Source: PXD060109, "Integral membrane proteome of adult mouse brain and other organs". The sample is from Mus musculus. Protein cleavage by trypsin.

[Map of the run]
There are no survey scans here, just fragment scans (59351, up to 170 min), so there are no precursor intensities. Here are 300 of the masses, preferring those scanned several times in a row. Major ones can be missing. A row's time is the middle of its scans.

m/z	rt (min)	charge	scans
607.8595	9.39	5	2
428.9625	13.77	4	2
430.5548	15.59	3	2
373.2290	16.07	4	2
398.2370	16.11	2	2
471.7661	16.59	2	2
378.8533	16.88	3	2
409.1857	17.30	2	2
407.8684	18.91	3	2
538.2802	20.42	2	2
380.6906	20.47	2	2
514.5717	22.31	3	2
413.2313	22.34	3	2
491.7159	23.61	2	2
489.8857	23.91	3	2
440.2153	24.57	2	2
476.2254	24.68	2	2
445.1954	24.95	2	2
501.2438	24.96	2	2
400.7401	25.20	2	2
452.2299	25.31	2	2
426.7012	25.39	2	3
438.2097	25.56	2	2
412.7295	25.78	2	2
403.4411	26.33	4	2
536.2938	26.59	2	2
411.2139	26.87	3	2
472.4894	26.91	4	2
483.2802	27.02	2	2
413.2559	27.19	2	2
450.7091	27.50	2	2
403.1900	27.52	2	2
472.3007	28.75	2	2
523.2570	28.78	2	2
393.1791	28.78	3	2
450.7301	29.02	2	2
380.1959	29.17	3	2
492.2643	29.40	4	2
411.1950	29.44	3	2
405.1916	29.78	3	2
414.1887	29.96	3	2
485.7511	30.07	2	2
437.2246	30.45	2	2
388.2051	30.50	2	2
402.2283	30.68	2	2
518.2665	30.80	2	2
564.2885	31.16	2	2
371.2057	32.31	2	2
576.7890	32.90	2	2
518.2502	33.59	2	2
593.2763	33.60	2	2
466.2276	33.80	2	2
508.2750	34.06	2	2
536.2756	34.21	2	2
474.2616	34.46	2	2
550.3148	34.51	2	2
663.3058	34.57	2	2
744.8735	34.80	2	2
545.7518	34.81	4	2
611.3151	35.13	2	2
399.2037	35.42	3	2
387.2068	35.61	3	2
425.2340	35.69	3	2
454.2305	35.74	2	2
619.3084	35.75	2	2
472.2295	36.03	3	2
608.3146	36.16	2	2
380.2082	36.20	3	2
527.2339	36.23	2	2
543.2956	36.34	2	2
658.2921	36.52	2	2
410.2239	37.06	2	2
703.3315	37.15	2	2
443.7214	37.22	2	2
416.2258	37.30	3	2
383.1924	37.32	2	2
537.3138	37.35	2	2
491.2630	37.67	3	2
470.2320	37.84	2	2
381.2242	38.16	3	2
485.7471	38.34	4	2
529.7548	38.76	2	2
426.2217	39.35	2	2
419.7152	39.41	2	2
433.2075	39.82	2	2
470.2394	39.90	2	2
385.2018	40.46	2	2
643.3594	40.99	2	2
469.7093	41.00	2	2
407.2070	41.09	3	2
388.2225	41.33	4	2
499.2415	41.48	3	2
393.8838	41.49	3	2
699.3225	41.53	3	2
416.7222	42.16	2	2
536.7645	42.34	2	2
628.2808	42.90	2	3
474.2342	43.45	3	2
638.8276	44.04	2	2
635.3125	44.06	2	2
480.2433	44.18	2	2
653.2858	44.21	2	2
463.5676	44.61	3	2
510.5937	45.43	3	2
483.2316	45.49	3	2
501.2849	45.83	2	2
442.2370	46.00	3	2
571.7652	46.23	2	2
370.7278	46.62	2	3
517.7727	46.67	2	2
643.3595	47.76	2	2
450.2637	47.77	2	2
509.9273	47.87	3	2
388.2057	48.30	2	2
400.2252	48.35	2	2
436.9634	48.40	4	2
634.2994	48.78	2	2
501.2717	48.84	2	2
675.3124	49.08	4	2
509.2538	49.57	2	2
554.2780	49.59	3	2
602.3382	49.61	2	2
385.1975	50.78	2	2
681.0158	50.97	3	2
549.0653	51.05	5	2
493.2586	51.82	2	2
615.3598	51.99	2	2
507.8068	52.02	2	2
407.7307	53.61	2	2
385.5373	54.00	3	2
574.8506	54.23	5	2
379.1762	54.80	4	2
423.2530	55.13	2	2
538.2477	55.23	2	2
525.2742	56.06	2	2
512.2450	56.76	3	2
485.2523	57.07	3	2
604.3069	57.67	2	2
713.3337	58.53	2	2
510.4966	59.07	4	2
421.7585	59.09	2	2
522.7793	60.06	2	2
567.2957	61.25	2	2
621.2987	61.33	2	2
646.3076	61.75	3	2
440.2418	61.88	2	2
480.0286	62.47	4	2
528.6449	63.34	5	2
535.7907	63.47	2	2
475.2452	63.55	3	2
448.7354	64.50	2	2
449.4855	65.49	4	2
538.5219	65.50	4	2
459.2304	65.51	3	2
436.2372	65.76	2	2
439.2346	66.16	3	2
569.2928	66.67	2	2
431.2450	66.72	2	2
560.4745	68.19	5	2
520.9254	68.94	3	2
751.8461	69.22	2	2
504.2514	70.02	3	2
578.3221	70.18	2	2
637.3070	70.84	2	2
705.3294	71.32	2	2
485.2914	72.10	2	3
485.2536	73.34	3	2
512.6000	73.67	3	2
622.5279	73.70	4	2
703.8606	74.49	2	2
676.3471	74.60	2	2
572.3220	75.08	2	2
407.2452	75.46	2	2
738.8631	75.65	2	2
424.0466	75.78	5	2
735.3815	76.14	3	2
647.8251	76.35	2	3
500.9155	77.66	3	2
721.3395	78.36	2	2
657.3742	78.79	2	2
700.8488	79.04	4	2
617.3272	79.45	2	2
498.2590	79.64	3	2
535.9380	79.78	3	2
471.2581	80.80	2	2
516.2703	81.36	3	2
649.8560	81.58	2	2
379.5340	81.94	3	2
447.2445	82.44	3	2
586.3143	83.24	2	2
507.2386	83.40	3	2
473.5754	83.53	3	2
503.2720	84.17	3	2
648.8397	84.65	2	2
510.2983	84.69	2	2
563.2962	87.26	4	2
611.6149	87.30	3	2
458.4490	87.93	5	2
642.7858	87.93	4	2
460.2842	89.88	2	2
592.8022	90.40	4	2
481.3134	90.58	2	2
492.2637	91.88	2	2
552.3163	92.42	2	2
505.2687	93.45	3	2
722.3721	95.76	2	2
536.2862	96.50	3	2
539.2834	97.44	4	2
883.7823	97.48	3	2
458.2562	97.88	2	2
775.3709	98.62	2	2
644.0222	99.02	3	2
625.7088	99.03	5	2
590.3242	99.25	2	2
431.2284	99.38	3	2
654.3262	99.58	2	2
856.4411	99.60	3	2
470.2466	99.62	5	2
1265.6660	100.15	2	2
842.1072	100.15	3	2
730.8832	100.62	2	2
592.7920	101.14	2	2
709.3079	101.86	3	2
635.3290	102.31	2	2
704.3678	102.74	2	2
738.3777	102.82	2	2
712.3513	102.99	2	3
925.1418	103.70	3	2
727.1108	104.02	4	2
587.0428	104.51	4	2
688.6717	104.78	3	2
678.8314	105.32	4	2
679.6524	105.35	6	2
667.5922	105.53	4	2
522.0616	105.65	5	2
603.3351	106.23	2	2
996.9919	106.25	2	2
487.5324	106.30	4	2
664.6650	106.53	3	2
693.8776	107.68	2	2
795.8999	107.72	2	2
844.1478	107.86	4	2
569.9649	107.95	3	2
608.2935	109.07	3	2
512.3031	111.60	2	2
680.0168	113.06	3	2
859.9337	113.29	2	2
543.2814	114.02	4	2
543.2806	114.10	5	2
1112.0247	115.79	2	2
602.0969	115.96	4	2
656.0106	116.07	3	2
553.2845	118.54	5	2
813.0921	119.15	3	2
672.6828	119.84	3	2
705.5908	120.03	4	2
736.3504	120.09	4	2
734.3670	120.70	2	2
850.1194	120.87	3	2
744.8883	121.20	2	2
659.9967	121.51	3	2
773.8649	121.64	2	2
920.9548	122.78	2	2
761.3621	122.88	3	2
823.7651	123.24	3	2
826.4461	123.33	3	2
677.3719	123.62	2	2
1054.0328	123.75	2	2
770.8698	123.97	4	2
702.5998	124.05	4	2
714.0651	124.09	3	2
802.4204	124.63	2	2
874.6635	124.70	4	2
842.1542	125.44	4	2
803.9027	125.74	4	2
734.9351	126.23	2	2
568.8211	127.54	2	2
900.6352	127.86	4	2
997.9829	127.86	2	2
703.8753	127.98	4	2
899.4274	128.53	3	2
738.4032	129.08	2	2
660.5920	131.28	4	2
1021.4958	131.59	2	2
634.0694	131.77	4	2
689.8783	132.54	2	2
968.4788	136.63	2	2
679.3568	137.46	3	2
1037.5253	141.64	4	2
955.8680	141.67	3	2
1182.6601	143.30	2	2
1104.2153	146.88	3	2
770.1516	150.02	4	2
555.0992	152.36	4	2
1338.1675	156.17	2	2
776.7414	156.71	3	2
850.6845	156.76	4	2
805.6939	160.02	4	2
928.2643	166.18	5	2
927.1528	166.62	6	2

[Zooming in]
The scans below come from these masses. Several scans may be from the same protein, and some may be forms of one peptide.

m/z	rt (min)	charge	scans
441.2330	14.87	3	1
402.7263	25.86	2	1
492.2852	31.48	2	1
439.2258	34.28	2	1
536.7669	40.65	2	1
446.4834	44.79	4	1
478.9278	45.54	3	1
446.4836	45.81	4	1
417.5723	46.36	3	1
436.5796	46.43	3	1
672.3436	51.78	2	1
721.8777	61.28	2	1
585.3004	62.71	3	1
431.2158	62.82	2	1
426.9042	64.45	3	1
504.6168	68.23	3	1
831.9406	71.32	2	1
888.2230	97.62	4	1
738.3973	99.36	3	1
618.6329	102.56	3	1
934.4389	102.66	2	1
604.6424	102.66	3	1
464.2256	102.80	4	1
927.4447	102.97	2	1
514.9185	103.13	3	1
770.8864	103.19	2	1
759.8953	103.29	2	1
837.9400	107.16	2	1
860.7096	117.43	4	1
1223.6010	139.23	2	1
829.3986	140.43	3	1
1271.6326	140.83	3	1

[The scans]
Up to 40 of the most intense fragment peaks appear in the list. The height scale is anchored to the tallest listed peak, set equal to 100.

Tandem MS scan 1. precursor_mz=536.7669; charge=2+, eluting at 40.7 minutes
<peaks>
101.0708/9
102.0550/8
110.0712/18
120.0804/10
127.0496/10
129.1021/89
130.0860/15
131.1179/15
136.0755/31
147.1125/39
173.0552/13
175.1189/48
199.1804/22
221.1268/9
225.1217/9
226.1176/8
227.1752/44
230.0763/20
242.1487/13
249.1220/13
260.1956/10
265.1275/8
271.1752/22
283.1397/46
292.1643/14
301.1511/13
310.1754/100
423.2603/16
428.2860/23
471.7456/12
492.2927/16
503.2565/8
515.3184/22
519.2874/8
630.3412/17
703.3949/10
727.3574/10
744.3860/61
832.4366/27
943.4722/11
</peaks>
ID: GDGVNDSPALK
Assignment confidence: 99%
From: Sodium/potassium-transporting ATPase subunit alpha-1 (Atp1a1, Q8VDN2) (or a close relative)
Interpreted peaks: y(1)-H2O at 129.1021; y(1)-NH3 at 130.0860; y(1) at 147.1125; b(2) at 173.0552; b(3) at 230.0763; y(2) at 260.1956; y(4) at 428.2860; y(5) at 515.3184; y(6) at 630.3412; y(7)-NH3 at 727.3574; y(7) at 744.3860

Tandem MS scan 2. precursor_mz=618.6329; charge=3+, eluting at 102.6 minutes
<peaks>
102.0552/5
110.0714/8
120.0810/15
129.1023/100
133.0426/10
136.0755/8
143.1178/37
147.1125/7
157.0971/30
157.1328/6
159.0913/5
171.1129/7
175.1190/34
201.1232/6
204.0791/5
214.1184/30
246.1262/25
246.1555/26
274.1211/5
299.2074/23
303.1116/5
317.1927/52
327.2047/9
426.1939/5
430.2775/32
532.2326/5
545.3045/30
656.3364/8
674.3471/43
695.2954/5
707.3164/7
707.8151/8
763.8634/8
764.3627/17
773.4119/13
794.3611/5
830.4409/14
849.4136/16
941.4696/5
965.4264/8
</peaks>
ID: GVGIISEGNETVEDIAAR + an aluminium ion in place of three protons (+23.958 Da) (site open)
Assignment confidence: 90%
From: Sodium/potassium-transporting ATPase subunit alpha-1 (Atp1a1, Q8VDN2) (or a close relative)
Interpreted peaks: immonium E at 102.0552; a(2) at 129.1023; internal GI-CO at 143.1178; b(2) at 157.0971; internal GI at 171.1129; y(1) at 175.1190; internal IS at 201.1232; b(3) at 214.1184; y(2) at 246.1555; a(4) at 299.2074; y(3) at 317.1927; b(4) at 327.2047; y(4) at 430.2775; y(5) at 545.3045; y(6)-H2O at 656.3364; y(6) at 674.3471; y(7) at 773.4119

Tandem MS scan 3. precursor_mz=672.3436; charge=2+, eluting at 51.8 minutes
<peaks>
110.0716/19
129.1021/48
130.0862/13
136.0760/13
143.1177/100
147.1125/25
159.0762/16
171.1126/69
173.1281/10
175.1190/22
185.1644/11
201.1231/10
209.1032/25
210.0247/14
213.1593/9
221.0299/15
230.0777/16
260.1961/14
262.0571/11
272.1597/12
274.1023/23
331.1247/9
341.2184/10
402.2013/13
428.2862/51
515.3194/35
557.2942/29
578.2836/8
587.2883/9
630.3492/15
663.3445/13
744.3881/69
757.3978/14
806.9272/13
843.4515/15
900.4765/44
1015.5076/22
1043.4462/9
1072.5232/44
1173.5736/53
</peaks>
Compared with scan 1, this peptide measures about 271.15 Da heavier. Recurring here: scan 1's y(1), y(2), y(4), y(5), y(6) and y(7).
ID: AVTGDGVNDSPALK
Assignment confidence: 99%
From: Sodium/potassium-transporting ATPase subunit alpha-1 (Atp1a1, Q8VDN2) (or a close relative)
Interpreted peaks: y(1)-H2O at 129.1021; y(1)-NH3 at 130.0862; a(2) at 143.1177; y(1) at 147.1125; internal TG at 159.0762; b(2) at 171.1126; internal VT-CO at 173.1281; internal VT at 201.1231; internal ND at 230.0777; y(2) at 260.1961; b(3) at 272.1597; internal TGD at 274.1023; internal TGDG at 331.1247; y(4) at 428.2862; y(5) at 515.3194; y(12)-H2O++ at 578.2836; y(12)++ at 587.2883; y(6) at 630.3492; y(7) at 744.3881; y(8) at 843.4515; y(9) at 900.4765; y(10) at 1015.5076; y(11) at 1072.5232; y(12) at 1173.5736

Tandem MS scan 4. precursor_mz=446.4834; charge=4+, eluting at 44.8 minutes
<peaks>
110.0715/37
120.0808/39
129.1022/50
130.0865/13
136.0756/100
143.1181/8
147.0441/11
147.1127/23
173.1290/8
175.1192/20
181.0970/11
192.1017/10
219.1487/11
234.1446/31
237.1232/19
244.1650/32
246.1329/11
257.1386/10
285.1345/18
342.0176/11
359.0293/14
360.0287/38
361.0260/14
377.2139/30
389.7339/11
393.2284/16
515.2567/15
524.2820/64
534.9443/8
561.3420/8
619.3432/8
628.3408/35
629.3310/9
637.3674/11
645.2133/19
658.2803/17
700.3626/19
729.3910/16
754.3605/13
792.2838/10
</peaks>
ID: YQLSIHK[+57.0215]NPNASEPK
Assignment confidence: 15%
Other candidates: YQLSIH[+57.0215]KNPNASEPK (10%); [+57.0215]-YQLSIHKNPNASEPK (10%)
The peaks do not settle the modification site.
From: Sodium/potassium-transporting ATPase subunit alpha-1 (Atp1a1, Q8VDN2), if the peptide is right
Interpreted peaks (first sequence): immonium H at 110.0715; y(1)-H2O at 129.1022; y(1)-NH3 at 130.0865; immonium Y at 136.0756; y(1) at 147.1127; y(2) at 244.1650; y(5)-H2O++ at 257.1386; a(3) at 377.2139

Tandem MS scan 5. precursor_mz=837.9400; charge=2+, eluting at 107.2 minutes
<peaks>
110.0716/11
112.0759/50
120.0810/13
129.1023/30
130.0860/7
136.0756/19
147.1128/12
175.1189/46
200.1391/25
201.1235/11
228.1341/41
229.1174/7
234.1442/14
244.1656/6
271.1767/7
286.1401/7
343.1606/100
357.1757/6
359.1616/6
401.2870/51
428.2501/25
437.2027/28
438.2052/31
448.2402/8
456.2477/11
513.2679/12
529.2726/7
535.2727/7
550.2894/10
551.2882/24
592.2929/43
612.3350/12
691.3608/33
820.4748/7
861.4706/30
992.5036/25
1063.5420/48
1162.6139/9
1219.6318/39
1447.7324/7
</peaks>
ID: K[+27.9949]ADIGVAMGIVGSDVSK
Assignment confidence: 90%
From: Sodium/potassium-transporting ATPase subunit alpha-1 (Atp1a1, Q8VDN2)
Interpreted peaks: a(1) at 129.1023; y(1)-NH3 at 130.0860; y(1) at 147.1128; a(2) at 200.1391; internal DI-CO at 201.1235; b(2) at 228.1341; internal DI at 229.1174; y(2) at 234.1442; internal DIG at 286.1401; b(3) at 343.1606; internal ADIG at 357.1757; a(4) at 428.2501; y(4) at 448.2402; b(4) at 456.2477; b(5) at 513.2679; y(5) at 535.2727; y(6) at 592.2929; b(6) at 612.3350; y(7) at 691.3608; y(9) at 861.4706; y(10) at 992.5036; y(11) at 1063.5420; y(12) at 1162.6139; y(13) at 1219.6318; y(15) at 1447.7324

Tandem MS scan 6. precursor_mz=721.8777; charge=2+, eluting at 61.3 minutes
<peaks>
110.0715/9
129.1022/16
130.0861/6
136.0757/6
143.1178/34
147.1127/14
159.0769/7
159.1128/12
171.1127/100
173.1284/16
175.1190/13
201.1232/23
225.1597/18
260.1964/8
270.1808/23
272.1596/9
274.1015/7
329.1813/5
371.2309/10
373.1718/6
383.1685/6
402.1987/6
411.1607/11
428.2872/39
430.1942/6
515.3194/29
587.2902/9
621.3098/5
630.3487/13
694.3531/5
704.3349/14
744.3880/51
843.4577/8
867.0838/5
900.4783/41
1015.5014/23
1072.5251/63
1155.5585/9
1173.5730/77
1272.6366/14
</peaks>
Relative to scan 3, the neutral mass is about 99.07 Da heavier. Shared peaks include that scan's y(6), y(7), y(8), y(9), y(10), y(11), y(12) and y(12)++. Moved by the same mass: that scan's b(2) to 270.1808 (b(3) here), b(3) to 371.2309 (b(4) here).
ID: VAVTGDGVNDSPALK
Assignment confidence: 99%
From: Sodium/potassium-transporting ATPase subunit alpha-1 (Atp1a1, Q8VDN2) (or a close relative)
Interpreted peaks: y(1)-H2O at 129.1022; y(1)-NH3 at 130.0861; a(2) at 143.1178; y(1) at 147.1127; internal TG at 159.0769; b(2) at 171.1127; internal VT-CO at 173.1284; internal VT at 201.1232; y(2) at 260.1964; b(3) at 270.1808; internal AVT at 272.1596; internal TGD at 274.1015; internal AVTG at 329.1813; b(4) at 371.2309; internal VTGD at 373.1718; y(4) at 428.2872; y(5) at 515.3194; y(12)++ at 587.2902; y(6) at 630.3487; y(7) at 744.3880; y(8) at 843.4577; y(9) at 900.4783; y(10) at 1015.5014; y(11) at 1072.5251; y(12)-H2O at 1155.5585; y(12) at 1173.5730; y(13) at 1272.6366

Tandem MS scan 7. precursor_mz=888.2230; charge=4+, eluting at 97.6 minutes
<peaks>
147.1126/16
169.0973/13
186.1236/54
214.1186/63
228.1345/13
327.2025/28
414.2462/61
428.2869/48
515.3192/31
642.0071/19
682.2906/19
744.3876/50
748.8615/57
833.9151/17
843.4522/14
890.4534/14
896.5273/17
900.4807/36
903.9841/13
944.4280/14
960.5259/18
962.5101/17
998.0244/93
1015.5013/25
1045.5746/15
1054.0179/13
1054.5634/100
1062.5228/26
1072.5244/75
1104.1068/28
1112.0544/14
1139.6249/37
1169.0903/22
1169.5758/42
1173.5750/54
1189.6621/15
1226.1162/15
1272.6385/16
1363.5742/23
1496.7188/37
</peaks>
Compared with scan 6, the neutral mass is about 2107.12 Da heavier. Recurring here: that scan's y(5), y(7), y(8), y(9), y(10), y(11), y(12) and y(13).
ID: TSPQQKLIIVEGC[+57.0215]QRQGAIVAVTGDGVNDSPALK
Assignment confidence: 90%
From: Sodium/potassium-transporting ATPase subunit alpha-1 (Atp1a1, Q8VDN2) (or a close relative)
Interpreted peaks: y(1) at 147.1126; internal PA at 169.0973; internal VN-CO at 186.1236; internal VN at 214.1186; y(4) at 428.2869; y(5) at 515.3192; b(17)+++ at 642.0071; y(7) at 744.3876; y(8) at 843.4522; b(8) at 896.5273; y(9) at 900.4807; b(17)++ at 962.5101; b(18)++ at 998.0244; y(10) at 1015.5013; b(19)-H2O++ at 1045.5746; b(19)++ at 1054.5634; y(11) at 1072.5244; b(20)++ at 1104.1068; b(21)++ at 1139.6249; y(12) at 1173.5750; y(13) at 1272.6385

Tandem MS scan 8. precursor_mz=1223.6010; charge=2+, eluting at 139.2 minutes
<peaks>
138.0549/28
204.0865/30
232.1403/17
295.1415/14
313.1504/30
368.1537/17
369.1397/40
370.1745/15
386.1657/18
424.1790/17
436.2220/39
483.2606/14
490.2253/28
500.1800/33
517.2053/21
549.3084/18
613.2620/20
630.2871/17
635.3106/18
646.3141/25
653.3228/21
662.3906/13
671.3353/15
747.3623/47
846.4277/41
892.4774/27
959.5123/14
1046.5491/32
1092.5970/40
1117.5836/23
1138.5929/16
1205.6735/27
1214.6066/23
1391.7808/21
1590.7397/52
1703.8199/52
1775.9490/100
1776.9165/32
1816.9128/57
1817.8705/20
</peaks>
ID: QAADMILLD[-18.0106]DNFASIVTGVEEGR
Assignment confidence: 45%
Other candidates: QAADMILLDD[-18.0106]NFASIVTGVEEGR (45%)
The peaks do not settle the modification site.
From: Sodium/potassium-transporting ATPase subunit alpha-1 (Atp1a1, Q8VDN2) (or a close relative)
Interpreted peaks (first sequence): y(2) at 232.1403; b(4)-H2O at 368.1537; b(4)-NH3 at 369.1397; b(4) at 386.1657; y(4) at 490.2253; b(5)-NH3 at 500.1800; b(5) at 517.2053; b(6)-NH3 at 613.2620; b(6) at 630.2871; y(6) at 646.3141; y(7) at 747.3623; y(8) at 846.4277; y(9) at 959.5123; y(10) at 1046.5491; y(11) at 1117.5836; prec-H2O++ at 1214.6066; y(15) at 1590.7397; y(16) at 1703.8199; y(17) at 1816.9128

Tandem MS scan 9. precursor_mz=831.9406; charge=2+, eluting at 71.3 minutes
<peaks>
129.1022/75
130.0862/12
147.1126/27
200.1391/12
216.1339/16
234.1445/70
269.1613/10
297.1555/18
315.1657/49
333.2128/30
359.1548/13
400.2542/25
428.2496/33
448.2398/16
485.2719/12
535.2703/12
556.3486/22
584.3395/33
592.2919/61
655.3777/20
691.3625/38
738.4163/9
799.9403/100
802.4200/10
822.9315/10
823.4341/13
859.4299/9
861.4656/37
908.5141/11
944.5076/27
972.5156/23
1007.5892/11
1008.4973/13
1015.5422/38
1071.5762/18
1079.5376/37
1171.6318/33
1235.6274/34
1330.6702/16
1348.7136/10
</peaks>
Against scan 5, the neutral mass is about 12.00 Da lighter. The peaks in common include scan 5's y(1), y(2), y(4), y(5), y(6), y(7) and y(9).
ID: KADIGVAM[+15.9949]GIVGSDVSK
Assignment confidence: 99%
From: Sodium/potassium-transporting ATPase subunit alpha-1 (Atp1a1, Q8VDN2)
Interpreted peaks: y(1)-H2O at 129.1022; y(1)-NH3 at 130.0862; y(1) at 147.1126; b(2) at 200.1391; y(2)-H2O at 216.1339; y(2) at 234.1445; b(3)-H2O at 297.1555; b(3) at 315.1657; y(3) at 333.2128; internal VGSD at 359.1548; a(4) at 400.2542; b(4) at 428.2496; y(4) at 448.2398; b(5) at 485.2719; y(5) at 535.2703; a(6) at 556.3486; b(6) at 584.3395; y(6) at 592.2919; b(7) at 655.3777; y(7) at 691.3625; b(8)-CH4SO at 738.4163; prec-CH4SO++ at 799.9403; prec-H2O++ at 822.9315; prec-H2O++ isotope at 823.4341; b(9) at 859.4299; y(9) at 861.4656; b(10)-CH4SO at 908.5141; y(10)-CH4SO at 944.5076; b(10) at 972.5156; b(11)-CH4SO at 1007.5892; y(10) at 1008.4973; y(11)-CH4SO at 1015.5422; b(11) at 1071.5762; y(11) at 1079.5376; y(13)-CH4SO at 1171.6318; y(13) at 1235.6274; b(14) at 1330.6702; y(14) at 1348.7136

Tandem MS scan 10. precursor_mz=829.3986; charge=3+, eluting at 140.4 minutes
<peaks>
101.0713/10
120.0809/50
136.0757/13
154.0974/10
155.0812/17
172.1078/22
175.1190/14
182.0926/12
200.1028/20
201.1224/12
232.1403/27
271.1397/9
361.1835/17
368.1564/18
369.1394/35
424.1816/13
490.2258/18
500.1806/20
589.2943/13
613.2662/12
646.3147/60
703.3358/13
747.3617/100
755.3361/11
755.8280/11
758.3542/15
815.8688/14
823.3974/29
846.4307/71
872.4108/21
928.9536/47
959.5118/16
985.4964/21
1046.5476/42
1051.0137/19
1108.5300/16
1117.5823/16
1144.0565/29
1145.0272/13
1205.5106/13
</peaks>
ID: QAADMILLDDNFASIVTGVEEGR with a sodium ion in place of a proton (+21.982 Da) (unlocalised)
Assignment confidence: 90%
From: Sodium/potassium-transporting ATPase subunit alpha-1 (Atp1a1, Q8VDN2) (or a close relative)
Interpreted peaks: a(1) at 101.0713; immonium F at 120.0809; a(2) at 172.1078; y(1) at 175.1190; b(2)-H2O at 182.0926; b(2) at 200.1028; internal SI at 201.1224; y(2) at 232.1403; b(3) at 271.1397; y(3) at 361.1835; b(4)-H2O at 368.1564; b(4)-NH3 at 369.1394; y(4) at 490.2258; b(5)-NH3 at 500.1806; y(5) at 589.2943; b(6)-NH3 at 613.2662; y(6) at 646.3147; y(7) at 747.3617; y(15)++ at 815.8688; prec-H2O+++ at 823.3974; y(8) at 846.4307; y(16)++ at 872.4108; y(17)++ at 928.9536; y(9) at 959.5118; y(18)++ at 985.4964; y(10) at 1046.5476; y(19)++ at 1051.0137; y(20)++ at 1108.5300; y(11) at 1117.5823; y(21)++ at 1144.0565; b(11)-NH3 at 1205.5106

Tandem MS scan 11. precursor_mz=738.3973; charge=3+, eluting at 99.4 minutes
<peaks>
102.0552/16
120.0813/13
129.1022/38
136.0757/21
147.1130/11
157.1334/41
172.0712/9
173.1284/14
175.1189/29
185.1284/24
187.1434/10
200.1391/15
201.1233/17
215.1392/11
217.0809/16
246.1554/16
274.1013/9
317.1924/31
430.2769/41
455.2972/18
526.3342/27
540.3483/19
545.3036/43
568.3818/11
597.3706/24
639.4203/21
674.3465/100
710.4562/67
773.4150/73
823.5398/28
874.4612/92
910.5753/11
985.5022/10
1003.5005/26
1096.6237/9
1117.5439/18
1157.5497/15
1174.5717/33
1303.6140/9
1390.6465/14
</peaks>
Against scan 2, the neutral mass is about 359.29 Da heavier. Shared peaks include scan 2's y(1), y(2), y(3), y(4), y(5), y(6) and y(7).
ID: AIAKGVGIISEGNETVEDIAAR
Assignment confidence: 99%
From: Sodium/potassium-transporting ATPase subunit alpha-1 (Atp1a1, Q8VDN2) (or a close relative)
Interpreted peaks: immonium E at 102.0552; a(2) at 157.1334; internal GN at 172.0712; internal IS-CO at 173.1284; y(1) at 175.1189; b(2) at 185.1284; internal AK at 200.1391; internal IS at 201.1233; internal SE at 217.0809; y(2) at 246.1554; internal SEG at 274.1013; y(3) at 317.1924; y(4) at 430.2769; b(6) at 540.3483; y(5) at 545.3036; b(7) at 597.3706; y(6) at 674.3465; b(8) at 710.4562; y(7) at 773.4150; b(9) at 823.5398; y(8) at 874.4612; b(10) at 910.5753; y(9)-H2O at 985.5022; y(9) at 1003.5005; b(12) at 1096.6237; y(10) at 1117.5439; y(11)-NH3 at 1157.5497; y(11) at 1174.5717; y(12) at 1303.6140; y(13) at 1390.6465

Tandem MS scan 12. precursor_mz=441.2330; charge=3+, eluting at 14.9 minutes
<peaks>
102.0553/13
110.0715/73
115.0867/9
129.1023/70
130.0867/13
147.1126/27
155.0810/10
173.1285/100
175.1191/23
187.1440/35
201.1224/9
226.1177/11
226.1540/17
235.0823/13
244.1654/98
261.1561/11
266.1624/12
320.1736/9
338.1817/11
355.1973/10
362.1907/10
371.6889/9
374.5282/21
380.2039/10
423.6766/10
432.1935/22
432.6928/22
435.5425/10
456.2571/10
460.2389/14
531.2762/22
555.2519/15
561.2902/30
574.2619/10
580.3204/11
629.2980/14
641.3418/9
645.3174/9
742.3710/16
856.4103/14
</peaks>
ID: SIHKNPNASEPK
Assignment confidence: 99%
From: Sodium/potassium-transporting ATPase subunit alpha-1 (Atp1a1, Q8VDN2)
Interpreted peaks: immonium E at 102.0553; immonium H at 110.0715; y(1)-H2O at 129.1023; y(1)-NH3 at 130.0867; y(1) at 147.1126; a(2) at 173.1285; b(2) at 201.1224; y(2)-H2O at 226.1540; y(2) at 244.1654; internal HK at 266.1624; b(3)-H2O at 320.1736; b(3) at 338.1817; y(3)-H2O at 355.1973; y(7)++ at 371.6889; y(10)+++ at 374.5282; internal HKN at 380.2039; y(4) at 460.2389; y(5) at 531.2762; y(10)++ at 561.2902; b(5) at 580.3204; y(6) at 645.3174; y(7) at 742.3710; y(8) at 856.4103

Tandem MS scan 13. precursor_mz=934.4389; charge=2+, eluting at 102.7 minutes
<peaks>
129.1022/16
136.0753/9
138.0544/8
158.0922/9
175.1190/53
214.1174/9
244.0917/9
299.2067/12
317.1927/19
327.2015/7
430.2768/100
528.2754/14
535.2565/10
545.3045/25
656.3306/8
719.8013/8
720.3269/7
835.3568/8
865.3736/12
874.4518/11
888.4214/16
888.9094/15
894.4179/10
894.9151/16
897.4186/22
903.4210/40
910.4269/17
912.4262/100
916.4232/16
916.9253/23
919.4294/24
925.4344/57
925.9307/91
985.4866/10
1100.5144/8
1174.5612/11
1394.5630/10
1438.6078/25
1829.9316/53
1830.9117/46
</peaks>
Relative to scan 2, the neutral mass is about 13.99 Da heavier. The peaks in common include that scan's b(3), b(4), y(1), y(3), y(4) and y(5).
ID: GVGIISEGNETVEDIAAR + a calcium ion in place of two protons (+37.947 Da) (site open)
Assignment confidence: 90%
From: Sodium/potassium-transporting ATPase subunit alpha-1 (Atp1a1, Q8VDN2) (or a close relative)
Interpreted peaks: a(2) at 129.1022; y(1)-NH3 at 158.0922; y(1) at 175.1190; b(3) at 214.1174; internal NE at 244.0917; a(4) at 299.2067; y(3) at 317.1927; b(4) at 327.2015; y(4) at 430.2768; y(5)-NH3 at 528.2754; y(5) at 545.3045; y(6)-H2O at 656.3306; b(9) at 865.3736; y(8) at 874.4518; y(17)-NH3++ at 897.4186; prec-H2O++ at 925.4344; prec-NH3++ at 925.9307; y(9)-H2O at 985.4866; y(10)-NH3 at 1100.5144; y(11) at 1174.5612; b(14) at 1438.6078

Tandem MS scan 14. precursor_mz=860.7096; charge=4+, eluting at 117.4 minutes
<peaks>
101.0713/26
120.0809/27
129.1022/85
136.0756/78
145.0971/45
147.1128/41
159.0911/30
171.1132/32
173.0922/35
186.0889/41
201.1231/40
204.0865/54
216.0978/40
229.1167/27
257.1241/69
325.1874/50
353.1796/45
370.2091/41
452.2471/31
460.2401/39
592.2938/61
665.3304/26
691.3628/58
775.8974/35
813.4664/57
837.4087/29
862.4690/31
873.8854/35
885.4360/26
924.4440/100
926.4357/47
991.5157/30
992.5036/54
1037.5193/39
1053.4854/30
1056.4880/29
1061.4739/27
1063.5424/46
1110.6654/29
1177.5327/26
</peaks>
Compared with scan 5, the neutral mass is about 1764.94 Da heavier. Recurring here: scan 5's y(1), y(6), y(7), y(10) and y(11).
ID: QGAIVAVTGDGVNDSPALKKADIGVAMGIVGSDVSK
Assignment confidence: 60%
From: Sodium/potassium-transporting ATPase subunit alpha-1 (Atp1a1, Q8VDN2), if the peptide is right
Interpreted peaks: a(1) at 101.0713; y(1)-H2O at 129.1022; y(1) at 147.1128; b(2) at 186.0889; b(3) at 257.1241; b(4)-NH3 at 353.1796; b(4) at 370.2091; b(5)-NH3 at 452.2471; y(6) at 592.2938; y(7) at 691.3628; y(10) at 992.5036; y(11) at 1063.5424

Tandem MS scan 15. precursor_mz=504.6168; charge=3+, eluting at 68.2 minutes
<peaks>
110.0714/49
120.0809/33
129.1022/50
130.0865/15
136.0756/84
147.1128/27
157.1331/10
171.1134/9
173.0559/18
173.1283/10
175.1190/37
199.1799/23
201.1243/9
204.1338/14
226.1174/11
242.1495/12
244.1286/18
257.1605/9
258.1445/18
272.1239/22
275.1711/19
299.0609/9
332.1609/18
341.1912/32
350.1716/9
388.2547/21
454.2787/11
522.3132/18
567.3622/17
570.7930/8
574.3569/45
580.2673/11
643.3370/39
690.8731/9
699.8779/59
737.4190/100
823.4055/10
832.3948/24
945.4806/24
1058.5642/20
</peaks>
ID: ILDRC[+57.0215]SSILLHGK
Assignment confidence: 99%
From: Sodium/potassium-transporting ATPase subunit alpha-1 (Atp1a1, Q8VDN2)
Interpreted peaks: immonium H at 110.0714; y(1)-H2O at 129.1022; y(1)-NH3 at 130.0865; y(1) at 147.1128; a(2) at 199.1799; y(2) at 204.1338; y(3) at 341.1912; y(4) at 454.2787; y(5) at 567.3622; y(11)++ at 643.3370; y(12)-H2O++ at 690.8731; y(12)++ at 699.8779; b(7) at 832.3948; b(8) at 945.4806; b(9) at 1058.5642

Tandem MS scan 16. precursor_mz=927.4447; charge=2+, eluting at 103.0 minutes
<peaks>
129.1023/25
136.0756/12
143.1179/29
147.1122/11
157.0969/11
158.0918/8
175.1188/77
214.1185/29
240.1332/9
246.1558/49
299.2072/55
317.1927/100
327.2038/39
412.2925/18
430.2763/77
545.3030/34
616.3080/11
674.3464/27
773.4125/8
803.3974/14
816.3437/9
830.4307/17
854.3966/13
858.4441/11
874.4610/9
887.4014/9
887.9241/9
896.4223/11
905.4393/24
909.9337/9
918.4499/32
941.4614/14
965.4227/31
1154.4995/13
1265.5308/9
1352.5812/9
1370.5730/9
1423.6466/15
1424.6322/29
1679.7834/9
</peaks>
The same neutral mass as scan 2, in a different charge state and at about the same time. Shared peaks include that scan's b(4), y(1), y(2), y(3), y(4), y(5), y(6) and y(7).
ID: GVGIISEGNETVEDIAAR with an aluminium ion in place of three protons (+23.958 Da); the site is not settled
Assignment confidence: 90%
From: Sodium/potassium-transporting ATPase subunit alpha-1 (Atp1a1, Q8VDN2) (or a close relative)
Interpreted peaks: a(2) at 129.1023; b(2) at 157.0969; y(1)-NH3 at 158.0918; y(1) at 175.1188; b(3) at 214.1185; y(2) at 246.1558; a(4) at 299.2072; y(3) at 317.1927; b(4) at 327.2038; y(4) at 430.2763; y(5) at 545.3030; y(6) at 674.3464; y(7) at 773.4125; y(8) at 874.4610; b(17) at 1679.7834

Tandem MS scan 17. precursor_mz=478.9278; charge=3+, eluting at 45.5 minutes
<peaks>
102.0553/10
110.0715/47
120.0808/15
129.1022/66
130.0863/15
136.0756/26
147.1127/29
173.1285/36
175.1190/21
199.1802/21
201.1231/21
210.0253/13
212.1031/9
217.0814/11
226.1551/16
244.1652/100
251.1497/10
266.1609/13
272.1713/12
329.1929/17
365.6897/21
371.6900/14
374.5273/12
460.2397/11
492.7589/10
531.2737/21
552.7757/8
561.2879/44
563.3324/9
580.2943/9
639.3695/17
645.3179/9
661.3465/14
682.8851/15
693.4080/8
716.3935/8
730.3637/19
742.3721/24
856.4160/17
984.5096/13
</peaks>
Compared with scan 12, this peptide measures about 113.08 Da heavier. The peaks in common include scan 12's y(4), y(5), y(6), y(7), y(7)++, y(8), y(10)++ and y(10)+++. Moved by the same mass: scan 12's b(5) to 693.4080 (b(6) here).
ID: LSIHKNPNASEPK
Assignment confidence: 99%
From: Sodium/potassium-transporting ATPase subunit alpha-1 (Atp1a1, Q8VDN2)
Interpreted peaks: immonium E at 102.0553; immonium H at 110.0715; y(1)-H2O at 129.1022; y(1)-NH3 at 130.0863; y(1) at 147.1127; a(2) at 173.1285; b(2) at 201.1231; internal NP at 212.1031; internal SE at 217.0814; y(2)-H2O at 226.1551; y(2) at 244.1652; internal IH at 251.1497; internal HK at 266.1609; y(7)++ at 371.6900; y(10)+++ at 374.5273; y(4) at 460.2397; y(9)++ at 492.7589; y(5) at 531.2737; y(10)-NH3++ at 552.7757; y(10)++ at 561.2879; y(6) at 645.3179; y(12)++ at 661.3465; b(6) at 693.4080; y(7) at 742.3721; y(8) at 856.4160; y(9) at 984.5096

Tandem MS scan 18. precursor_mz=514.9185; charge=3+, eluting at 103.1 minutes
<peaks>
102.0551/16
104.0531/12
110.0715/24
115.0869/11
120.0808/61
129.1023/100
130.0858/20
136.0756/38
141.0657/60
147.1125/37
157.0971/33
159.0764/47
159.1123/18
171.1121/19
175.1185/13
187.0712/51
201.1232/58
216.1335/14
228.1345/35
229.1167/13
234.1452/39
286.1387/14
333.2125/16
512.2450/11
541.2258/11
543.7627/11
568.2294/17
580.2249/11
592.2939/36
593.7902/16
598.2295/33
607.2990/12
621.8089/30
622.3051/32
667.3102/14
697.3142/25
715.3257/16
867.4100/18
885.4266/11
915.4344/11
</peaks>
Against scan 9, the neutral mass is about 120.13 Da lighter. The peaks in common include scan 9's y(1), y(2) and y(3).
ID: ADIGVAMGIVGSDVSK and an aluminium ion in place of three protons (+23.958 Da), position not fixed by the fragments
Assignment confidence: 90%
From: Sodium/potassium-transporting ATPase subunit alpha-1 (Atp1a1, Q8VDN2)
Interpreted peaks: immonium M at 104.0531; y(1)-H2O at 129.1023; y(1)-NH3 at 130.0858; y(1) at 147.1125; a(2) at 159.0764; b(2) at 187.0712; y(2)-H2O at 216.1335; internal GVA at 228.1345; y(2) at 234.1452; internal DIG at 286.1387; y(3) at 333.2125; y(5)-H2O at 541.2258; y(12)++ at 593.7902; y(13)++ at 622.3051; y(7)-H2O at 697.3142; y(7) at 715.3257; y(9)-H2O at 867.4100; y(9) at 885.4266

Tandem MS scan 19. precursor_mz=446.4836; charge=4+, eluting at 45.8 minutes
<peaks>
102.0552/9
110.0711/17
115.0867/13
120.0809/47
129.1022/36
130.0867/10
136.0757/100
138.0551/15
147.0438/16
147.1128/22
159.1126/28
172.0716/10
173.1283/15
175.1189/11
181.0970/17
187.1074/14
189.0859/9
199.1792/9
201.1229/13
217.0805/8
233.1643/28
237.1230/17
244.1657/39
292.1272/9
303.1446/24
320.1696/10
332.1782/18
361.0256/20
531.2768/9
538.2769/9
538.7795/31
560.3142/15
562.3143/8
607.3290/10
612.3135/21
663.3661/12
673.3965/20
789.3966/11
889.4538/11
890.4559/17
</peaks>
ID: YQLSIHK[+57.0215]NPNASEPK
Assignment confidence: 20%
Other candidates: YQLSIH[+57.0215]KNPNASEPK (15%)
The peaks do not settle the modification site.
From: Sodium/potassium-transporting ATPase subunit alpha-1 (Atp1a1, Q8VDN2), if the peptide is right
Interpreted peaks (first sequence): immonium E at 102.0552; immonium H at 110.0711; y(1)-H2O at 129.1022; y(1)-NH3 at 130.0867; immonium Y at 136.0757; y(1) at 147.1128; y(3)++ at 187.1074; y(2) at 244.1657; b(2) at 292.1272; y(5) at 531.2768

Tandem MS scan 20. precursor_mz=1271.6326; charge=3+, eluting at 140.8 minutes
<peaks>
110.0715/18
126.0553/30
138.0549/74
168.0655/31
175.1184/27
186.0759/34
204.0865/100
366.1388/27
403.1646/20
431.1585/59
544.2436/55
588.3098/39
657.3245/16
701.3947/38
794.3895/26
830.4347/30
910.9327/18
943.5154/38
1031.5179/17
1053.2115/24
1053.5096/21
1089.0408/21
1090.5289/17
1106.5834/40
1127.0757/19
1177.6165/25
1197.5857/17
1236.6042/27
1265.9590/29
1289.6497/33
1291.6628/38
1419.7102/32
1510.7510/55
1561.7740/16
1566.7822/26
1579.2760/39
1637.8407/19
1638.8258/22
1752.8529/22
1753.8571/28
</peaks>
ID: C[+39.9949]SSILLHGKEQPLDEELKDAFQNAYLELGGLGER
Assignment confidence: 70%
From: Sodium/potassium-transporting ATPase subunit alpha-1 (Atp1a1, Q8VDN2), if the peptide is right
Interpreted peaks: immonium H at 110.0715; y(1) at 175.1184; a(4) at 403.1646; b(4) at 431.1585; b(5) at 544.2436; y(6) at 588.3098; b(6) at 657.3245; y(7) at 701.3947; b(7) at 794.3895; y(8) at 830.4347; y(9) at 943.5154; b(10)-H2O at 1090.5289; y(10) at 1106.5834; y(11) at 1177.6165; b(21)++ at 1197.5857; b(11) at 1236.6042; prec-NH3+++ at 1265.9590; y(12) at 1291.6628; y(13) at 1419.7102; b(14) at 1561.7740; y(14) at 1566.7822; y(15) at 1637.8407; y(16) at 1752.8529; y(16) isotope at 1753.8571

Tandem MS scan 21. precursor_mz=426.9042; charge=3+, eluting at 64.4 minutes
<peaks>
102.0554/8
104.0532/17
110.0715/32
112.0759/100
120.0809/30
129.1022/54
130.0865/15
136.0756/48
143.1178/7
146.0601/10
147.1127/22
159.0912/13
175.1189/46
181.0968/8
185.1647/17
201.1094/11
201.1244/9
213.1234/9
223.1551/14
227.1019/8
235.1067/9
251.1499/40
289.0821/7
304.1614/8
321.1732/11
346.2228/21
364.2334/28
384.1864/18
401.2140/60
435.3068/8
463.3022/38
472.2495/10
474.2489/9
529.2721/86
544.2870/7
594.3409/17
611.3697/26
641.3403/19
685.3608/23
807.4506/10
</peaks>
ID: HLLVMK[+27.9949]GAPER
Assignment confidence: 90%
From: Sodium/potassium-transporting ATPase subunit alpha-1 (Atp1a1, Q8VDN2) (or a close relative)
Interpreted peaks: immonium E at 102.0554; immonium M at 104.0532; immonium H at 110.0715; y(1) at 175.1189; y(3)++ at 201.1094; a(2) at 223.1551; internal PE at 227.1019; b(2) at 251.1499; y(2) at 304.1614; b(3)-H2O at 346.2228; b(3) at 364.2334; y(3)-NH3 at 384.1864; y(3) at 401.2140; a(4) at 435.3068; b(4) at 463.3022; y(4) at 472.2495; y(5) at 529.2721; b(10)-NH3++ at 544.2870; b(5) at 594.3409; y(6) at 685.3608; b(7) at 807.4506

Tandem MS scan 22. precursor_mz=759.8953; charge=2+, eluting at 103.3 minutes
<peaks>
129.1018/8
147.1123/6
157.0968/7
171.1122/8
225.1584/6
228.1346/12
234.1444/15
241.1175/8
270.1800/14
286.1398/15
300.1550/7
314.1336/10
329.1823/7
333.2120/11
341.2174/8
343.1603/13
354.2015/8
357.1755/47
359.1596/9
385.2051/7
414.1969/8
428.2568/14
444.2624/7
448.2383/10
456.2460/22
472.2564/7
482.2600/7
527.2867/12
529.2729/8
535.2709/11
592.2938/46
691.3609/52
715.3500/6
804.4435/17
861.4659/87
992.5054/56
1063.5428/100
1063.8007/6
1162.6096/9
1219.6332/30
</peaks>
Compared with scan 18, the neutral mass is about 23.96 Da lighter. The peaks in common include scan 18's y(1), y(2) and y(3). Shifted by that mass: that scan's y(7) to 691.3609, y(9) to 861.4659.
ID: ADIGVAMGIVGSDVSK
Assignment confidence: 99%
From: Sodium/potassium-transporting ATPase subunit alpha-1 (Atp1a1, Q8VDN2)
Interpreted peaks: y(1)-H2O at 129.1018; y(1) at 147.1123; internal GV at 157.0968; internal IG at 171.1122; internal GVA at 228.1346; y(2) at 234.1444; internal IGV at 270.1800; internal DIG at 286.1398; b(3) at 300.1550; a(4) at 329.1823; y(3) at 333.2120; internal IGVA at 341.2174; b(4) at 357.1755; internal DIGV at 385.2051; y(4) at 448.2383; b(5) at 456.2460; b(6) at 527.2867; y(5) at 535.2709; y(6) at 592.2938; y(7) at 691.3609; b(8) at 715.3500; y(8) at 804.4435; y(9) at 861.4659; y(10) at 992.5054; y(11) at 1063.5428; y(12) at 1162.6096; y(13) at 1219.6332

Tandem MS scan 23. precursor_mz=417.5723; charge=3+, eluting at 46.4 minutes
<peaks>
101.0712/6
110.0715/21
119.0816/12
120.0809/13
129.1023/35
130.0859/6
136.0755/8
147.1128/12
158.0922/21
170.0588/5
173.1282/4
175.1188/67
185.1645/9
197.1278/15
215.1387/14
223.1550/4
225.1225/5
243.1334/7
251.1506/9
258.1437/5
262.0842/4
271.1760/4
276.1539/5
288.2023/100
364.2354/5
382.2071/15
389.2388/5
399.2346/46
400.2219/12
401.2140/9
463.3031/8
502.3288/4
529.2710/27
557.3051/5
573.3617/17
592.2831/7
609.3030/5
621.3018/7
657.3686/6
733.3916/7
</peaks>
Against scan 21, the neutral mass is about 28.00 Da lighter. The peaks in common include scan 21's b(2), b(3), b(4), y(1), y(3) and y(5). Moved by the same mass: that scan's y(6) to 657.3686.
ID: HLLVMKGAPER
Assignment confidence: 99%
From: Sodium/potassium-transporting ATPase subunit alpha-1 (Atp1a1, Q8VDN2) (or a close relative)
Interpreted peaks: immonium H at 110.0715; y(1)-NH3 at 158.0922; y(1) at 175.1188; a(2) at 223.1550; b(2) at 251.1506; b(3) at 364.2354; y(3) at 401.2140; b(4) at 463.3031; y(5) at 529.2710; y(6) at 657.3686

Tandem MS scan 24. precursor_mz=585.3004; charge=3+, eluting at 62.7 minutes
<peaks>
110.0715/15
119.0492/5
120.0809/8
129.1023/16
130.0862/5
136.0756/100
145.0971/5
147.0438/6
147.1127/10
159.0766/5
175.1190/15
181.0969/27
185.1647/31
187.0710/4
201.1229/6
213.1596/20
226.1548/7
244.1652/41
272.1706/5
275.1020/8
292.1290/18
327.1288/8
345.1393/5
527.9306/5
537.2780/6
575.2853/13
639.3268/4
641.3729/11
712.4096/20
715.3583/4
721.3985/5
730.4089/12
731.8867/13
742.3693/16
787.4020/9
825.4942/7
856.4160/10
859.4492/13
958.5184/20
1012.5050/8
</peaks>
ID: YQLSIHK[+27.9949]NPNASEPK
Assignment confidence: 40%
From: Sodium/potassium-transporting ATPase subunit alpha-1 (Atp1a1, Q8VDN2), if the peptide is right
Interpreted peaks: immonium H at 110.0715; y(1)-H2O at 129.1023; y(1)-NH3 at 130.0862; immonium Y at 136.0756; y(1) at 147.1127; internal AS at 159.0766; internal LS at 201.1229; y(2)-H2O at 226.1548; y(2) at 244.1652; b(2)-NH3 at 275.1020; b(2) at 292.1290; y(10)++ at 575.2853; y(13)++ at 731.8867; y(7) at 742.3693; y(14)-NH3++ at 787.4020; y(8) at 856.4160

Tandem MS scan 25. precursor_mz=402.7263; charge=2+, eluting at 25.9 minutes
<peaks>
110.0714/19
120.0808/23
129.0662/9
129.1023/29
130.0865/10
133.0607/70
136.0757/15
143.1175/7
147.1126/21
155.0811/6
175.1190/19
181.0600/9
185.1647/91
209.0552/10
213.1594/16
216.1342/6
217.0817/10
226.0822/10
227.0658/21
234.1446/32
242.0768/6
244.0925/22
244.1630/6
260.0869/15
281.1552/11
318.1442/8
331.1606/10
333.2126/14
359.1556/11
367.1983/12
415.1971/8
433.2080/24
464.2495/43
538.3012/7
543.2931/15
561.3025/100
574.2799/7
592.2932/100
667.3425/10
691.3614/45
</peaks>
Relative to scan 22, this peptide measures about 714.34 Da lighter. The peaks in common include that scan's y(1), y(2), y(3), y(6) and y(7).
ID: IVGSDVSK
Assignment confidence: 99%
From: Sodium/potassium-transporting ATPase subunit alpha-1 (Atp1a1, Q8VDN2)
Interpreted peaks: y(1)-H2O at 129.1023; y(1)-NH3 at 130.0865; y(1) at 147.1126; a(2) at 185.1647; b(2) at 213.1594; y(2)-H2O at 216.1342; y(2) at 234.1446; internal GSD-H2O at 242.0768; internal GSD at 260.0869; y(3) at 333.2126; internal VGSD at 359.1556; y(6)-H2O at 574.2799; y(6) at 592.2932; y(7) at 691.3614

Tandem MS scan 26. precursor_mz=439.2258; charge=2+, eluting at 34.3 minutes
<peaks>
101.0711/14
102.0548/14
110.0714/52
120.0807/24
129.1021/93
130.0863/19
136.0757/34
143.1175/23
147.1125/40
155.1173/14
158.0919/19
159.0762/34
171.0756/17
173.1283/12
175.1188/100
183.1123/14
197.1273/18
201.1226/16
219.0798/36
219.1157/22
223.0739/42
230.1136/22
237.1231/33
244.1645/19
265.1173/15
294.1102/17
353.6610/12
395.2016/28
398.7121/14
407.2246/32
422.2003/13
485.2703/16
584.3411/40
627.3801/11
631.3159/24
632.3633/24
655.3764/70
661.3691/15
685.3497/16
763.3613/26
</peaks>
Relative to scan 9, the neutral mass is about 785.43 Da lighter. The peaks in common include that scan's b(5), b(6) and b(7). Moved by the same mass: scan 9's y(10) to 223.0739 (y(2) here), y(11) to 294.1102 (y(3) here).
ID: KADIGVAM[+15.9949]G
Assignment confidence: 60%
From: Sodium/potassium-transporting ATPase subunit alpha-1 (Atp1a1, Q8VDN2) (or a close relative), if the peptide is right
Interpreted peaks: y(2)-CH4SO at 159.0762; b(2)-NH3 at 183.1123; y(2) at 223.0739; y(3)-CH4SO at 230.1136; y(3) at 294.1102; prec-CH4SO++ at 407.2246; b(5) at 485.2703; b(6) at 584.3411; a(7) at 627.3801; b(7) at 655.3764; y(8)-CH4SO at 685.3497

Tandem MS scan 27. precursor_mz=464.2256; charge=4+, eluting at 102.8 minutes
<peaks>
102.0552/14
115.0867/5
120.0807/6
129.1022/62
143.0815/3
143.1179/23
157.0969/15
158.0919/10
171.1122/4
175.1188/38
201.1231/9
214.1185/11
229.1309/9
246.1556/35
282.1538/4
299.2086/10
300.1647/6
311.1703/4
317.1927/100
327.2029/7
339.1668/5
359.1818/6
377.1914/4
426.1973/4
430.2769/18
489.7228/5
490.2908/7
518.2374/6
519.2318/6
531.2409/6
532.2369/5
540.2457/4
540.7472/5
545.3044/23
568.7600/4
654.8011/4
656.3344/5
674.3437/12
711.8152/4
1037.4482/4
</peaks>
The same neutral mass as scan 16, at another charge and at about the same time. The peaks in common include that scan's b(3), b(4), y(1), y(2), y(3), y(4), y(5) and y(6).
ID: GVGIISEGNETVEDIAAR and an aluminium ion in place of three protons (+23.958 Da), position not fixed by the fragments
Assignment confidence: 90%
From: Sodium/potassium-transporting ATPase subunit alpha-1 (Atp1a1, Q8VDN2) (or a close relative)
Interpreted peaks: immonium E at 102.0552; internal AA-CO at 115.0867; a(2) at 129.1022; internal AA at 143.0815; internal GI-CO at 143.1179; b(2) at 157.0969; y(1)-NH3 at 158.0919; internal GI at 171.1122; y(1) at 175.1188; internal IS at 201.1231; b(3) at 214.1185; y(2)-NH3 at 229.1309; y(2) at 246.1556; a(4) at 299.2086; y(3)-NH3 at 300.1647; y(3) at 317.1927; b(4) at 327.2029; y(4) at 430.2769; y(5) at 545.3044; y(6)-H2O at 656.3344; y(6) at 674.3437

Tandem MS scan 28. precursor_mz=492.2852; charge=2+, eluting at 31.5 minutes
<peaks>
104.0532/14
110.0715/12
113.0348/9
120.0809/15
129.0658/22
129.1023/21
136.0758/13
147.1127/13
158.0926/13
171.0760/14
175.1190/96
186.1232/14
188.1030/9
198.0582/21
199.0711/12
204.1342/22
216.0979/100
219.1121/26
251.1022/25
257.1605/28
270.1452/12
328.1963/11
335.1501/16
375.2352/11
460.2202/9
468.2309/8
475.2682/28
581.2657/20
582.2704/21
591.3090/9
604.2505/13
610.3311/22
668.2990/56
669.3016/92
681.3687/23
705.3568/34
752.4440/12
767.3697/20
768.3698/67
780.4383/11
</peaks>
ID: unknown

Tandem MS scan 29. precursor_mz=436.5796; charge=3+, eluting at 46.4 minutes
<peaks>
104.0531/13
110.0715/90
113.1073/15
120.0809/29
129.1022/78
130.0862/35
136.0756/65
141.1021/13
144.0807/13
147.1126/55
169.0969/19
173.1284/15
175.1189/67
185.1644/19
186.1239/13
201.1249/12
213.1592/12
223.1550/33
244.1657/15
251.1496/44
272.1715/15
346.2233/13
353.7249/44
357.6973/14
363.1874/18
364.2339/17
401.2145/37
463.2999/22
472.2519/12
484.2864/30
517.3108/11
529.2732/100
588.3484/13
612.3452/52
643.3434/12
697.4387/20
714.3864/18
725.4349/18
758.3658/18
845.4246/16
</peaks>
Relative to scan 23, this peptide measures about 57.02 Da heavier. Recurring here: scan 23's b(2), b(3), b(4), y(1), y(3) and y(5). Moved by the same mass: that scan's y(6) to 714.3864.
ID: HLLVMK[+57.0215]GAPER
Assignment confidence: 90%
From: Sodium/potassium-transporting ATPase subunit alpha-1 (Atp1a1, Q8VDN2) (or a close relative)
Interpreted peaks: immonium M at 104.0531; immonium H at 110.0715; internal AP-CO at 141.1021; internal AP at 169.0969; y(1) at 175.1189; internal LV-CO at 185.1644; internal LV at 213.1592; a(2) at 223.1550; b(2) at 251.1496; b(3)-H2O at 346.2233; y(6)++ at 357.6973; b(3) at 364.2339; y(3) at 401.2145; b(4) at 463.2999; y(4) at 472.2519; y(5) at 529.2732; y(6) at 714.3864; y(7) at 845.4246

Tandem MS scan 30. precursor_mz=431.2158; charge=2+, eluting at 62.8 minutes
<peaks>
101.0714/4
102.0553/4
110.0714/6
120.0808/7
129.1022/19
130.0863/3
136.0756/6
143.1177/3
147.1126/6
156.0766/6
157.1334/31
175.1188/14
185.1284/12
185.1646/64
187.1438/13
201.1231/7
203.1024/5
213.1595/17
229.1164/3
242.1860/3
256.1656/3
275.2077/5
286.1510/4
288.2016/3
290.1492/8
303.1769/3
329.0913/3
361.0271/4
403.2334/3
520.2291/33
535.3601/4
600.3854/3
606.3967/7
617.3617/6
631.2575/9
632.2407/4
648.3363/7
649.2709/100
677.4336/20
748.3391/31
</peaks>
ID: IVEGC[+57.0215]QR
Assignment confidence: 99%
From: Sodium/potassium-transporting ATPase subunit alpha-1 (Atp1a1, Q8VDN2) (or a close relative)
Interpreted peaks: immonium Q at 101.0714; immonium E at 102.0553; y(1) at 175.1188; a(2) at 185.1646; internal VE-CO at 201.1231; b(2) at 213.1595; internal VE at 229.1164; y(2)-NH3 at 286.1510; y(2) at 303.1769; y(4) at 520.2291; y(5)-H2O at 631.2575; y(5)-NH3 at 632.2407; y(5) at 649.2709; y(6) at 748.3391

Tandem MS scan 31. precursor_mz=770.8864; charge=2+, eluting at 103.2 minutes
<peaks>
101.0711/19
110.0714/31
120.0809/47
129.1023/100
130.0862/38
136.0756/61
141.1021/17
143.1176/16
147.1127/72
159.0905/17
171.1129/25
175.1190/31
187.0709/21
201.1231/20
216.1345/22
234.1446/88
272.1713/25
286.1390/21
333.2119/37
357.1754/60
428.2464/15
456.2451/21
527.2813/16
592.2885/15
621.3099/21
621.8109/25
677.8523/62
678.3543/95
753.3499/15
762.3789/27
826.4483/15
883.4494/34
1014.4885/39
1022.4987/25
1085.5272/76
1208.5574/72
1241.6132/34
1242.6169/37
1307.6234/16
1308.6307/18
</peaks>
Compared with scan 22, the neutral mass is about 21.98 Da heavier. Recurring here: scan 22's b(4), b(5), b(6), y(1), y(2) and y(3). Moved by the same mass: scan 22's y(9) to 883.4494, y(10) to 1014.4885, y(11) to 1085.5272, y(13) to 1241.6132.
ID: ADIGVAMGIVGSDVSK with a sodium ion in place of a proton (+21.982 Da); the site is not settled
Assignment confidence: 90%
From: Sodium/potassium-transporting ATPase subunit alpha-1 (Atp1a1, Q8VDN2)
Interpreted peaks: y(1)-H2O at 129.1023; y(1)-NH3 at 130.0862; internal IG-CO at 143.1176; y(1) at 147.1127; internal IG at 171.1129; b(2) at 187.0709; y(2)-H2O at 216.1345; y(2) at 234.1446; internal DIG at 286.1390; y(3) at 333.2119; b(4) at 357.1754; a(5) at 428.2464; b(5) at 456.2451; b(6) at 527.2813; y(13)++ at 621.3099; y(13)++ isotope at 621.8109; y(14)++ at 677.8523; y(14)++ isotope at 678.3543; prec-NH3++ at 762.3789; y(9) at 883.4494; y(10) at 1014.4885; y(11) at 1085.5272; b(13) at 1208.5574; y(13) at 1241.6132; y(13) isotope at 1242.6169; b(14) at 1307.6234; b(14) isotope at 1308.6307

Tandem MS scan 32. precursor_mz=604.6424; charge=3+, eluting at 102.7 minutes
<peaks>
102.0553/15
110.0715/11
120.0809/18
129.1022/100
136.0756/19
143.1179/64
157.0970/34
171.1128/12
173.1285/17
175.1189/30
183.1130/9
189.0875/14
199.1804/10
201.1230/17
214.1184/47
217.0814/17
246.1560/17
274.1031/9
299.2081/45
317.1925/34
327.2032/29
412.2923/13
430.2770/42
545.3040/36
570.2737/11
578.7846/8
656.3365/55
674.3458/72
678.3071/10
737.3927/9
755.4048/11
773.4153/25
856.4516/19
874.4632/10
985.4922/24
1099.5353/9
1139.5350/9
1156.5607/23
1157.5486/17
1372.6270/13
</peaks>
ID: unidentified

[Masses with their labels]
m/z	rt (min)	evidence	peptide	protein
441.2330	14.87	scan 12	SIHKNPNASEPK	Atp1a1
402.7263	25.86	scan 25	IVGSDVSK	Atp1a1
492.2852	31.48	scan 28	unknown	-
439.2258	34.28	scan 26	KADIGVAM[+15.9949]G (uncertain)	Atp1a1 (or a close relative), if the peptide is right
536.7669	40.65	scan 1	GDGVNDSPALK	Atp1a1 (or a close relative)
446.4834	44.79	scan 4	YQLSIHK[+57.0215]NPNASEPK (only a guess)	Atp1a1, if the peptide is right
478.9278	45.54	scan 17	LSIHKNPNASEPK	Atp1a1
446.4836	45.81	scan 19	YQLSIHK[+57.0215]NPNASEPK (only a guess)	Atp1a1, if the peptide is right
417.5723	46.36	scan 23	HLLVMKGAPER	Atp1a1 (or a close relative)
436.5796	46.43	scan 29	HLLVMK[+57.0215]GAPER	Atp1a1 (or a close relative)
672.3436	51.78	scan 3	AVTGDGVNDSPALK	Atp1a1 (or a close relative)
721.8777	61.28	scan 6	VAVTGDGVNDSPALK	Atp1a1 (or a close relative)
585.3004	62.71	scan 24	YQLSIHK[+27.9949]NPNASEPK (only a guess)	Atp1a1, if the peptide is right
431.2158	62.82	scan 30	IVEGC[+57.0215]QR	Atp1a1 (or a close relative)
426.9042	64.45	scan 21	HLLVMK[+27.9949]GAPER	Atp1a1 (or a close relative)
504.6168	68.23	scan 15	ILDRC[+57.0215]SSILLHGK	Atp1a1
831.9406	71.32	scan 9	KADIGVAM[+15.9949]GIVGSDVSK	Atp1a1
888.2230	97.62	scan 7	TSPQQKLIIVEGC[+57.0215]QRQGAIVAVTGDGVNDSPALK	Atp1a1 (or a close relative)
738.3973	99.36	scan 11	AIAKGVGIISEGNETVEDIAAR	Atp1a1 (or a close relative)
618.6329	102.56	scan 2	GVGIISEGNETVEDIAAR + an aluminium ion in place of three protons (+23.958 Da) (site open)	Atp1a1 (or a close relative)
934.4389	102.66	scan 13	GVGIISEGNETVEDIAAR with a calcium ion in place of two protons (+37.947 Da) (unlocalised)	Atp1a1 (or a close relative)
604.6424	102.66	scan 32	unknown	-
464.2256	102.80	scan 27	GVGIISEGNETVEDIAAR with an aluminium ion in place of three protons (+23.958 Da) (unlocalised)	Atp1a1 (or a close relative)
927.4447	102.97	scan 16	GVGIISEGNETVEDIAAR with an aluminium ion in place of three protons (+23.958 Da) (unlocalised)	Atp1a1 (or a close relative)
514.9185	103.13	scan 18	ADIGVAMGIVGSDVSK, carrying an aluminium ion in place of three protons (+23.958 Da) at an undetermined site	Atp1a1
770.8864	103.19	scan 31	ADIGVAMGIVGSDVSK plus a sodium ion in place of a proton (+21.982 Da), site not determined	Atp1a1
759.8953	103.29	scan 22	ADIGVAMGIVGSDVSK	Atp1a1
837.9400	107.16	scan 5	K[+27.9949]ADIGVAMGIVGSDVSK	Atp1a1
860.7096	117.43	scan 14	QGAIVAVTGDGVNDSPALKKADIGVAMGIVGSDVSK (uncertain)	Atp1a1, if the peptide is right
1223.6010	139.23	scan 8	QAADMILLD[-18.0106]DNFASIVTGVEEGR (site uncertain)	Atp1a1 (or a close relative)
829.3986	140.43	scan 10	QAADMILLDDNFASIVTGVEEGR plus a sodium ion in place of a proton (+21.982 Da), site not determined	Atp1a1 (or a close relative)
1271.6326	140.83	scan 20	C[+39.9949]SSILLHGKEQPLDEELKDAFQNAYLELGGLGER (uncertain)	Atp1a1, if the peptide is right

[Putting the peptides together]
- Scans 1, 2, 3, 5, 6, 7, 8, 9, 10, 11, 12, 13, 15, 16, 17, 18, 21, 22, 23, 25, 27, 29, 30 and 31: 15 peptides of Sodium/potassium-transporting ATPase subunit alpha-1 (Atp1a1, Q8VDN2). These scans cover residues 490-526, 626-647 and 693-766 of its 1023 residues. 9 of the peptides could also come from a close relative. Scans 4, 14, 19, 20, 24 and 26 may belong here too.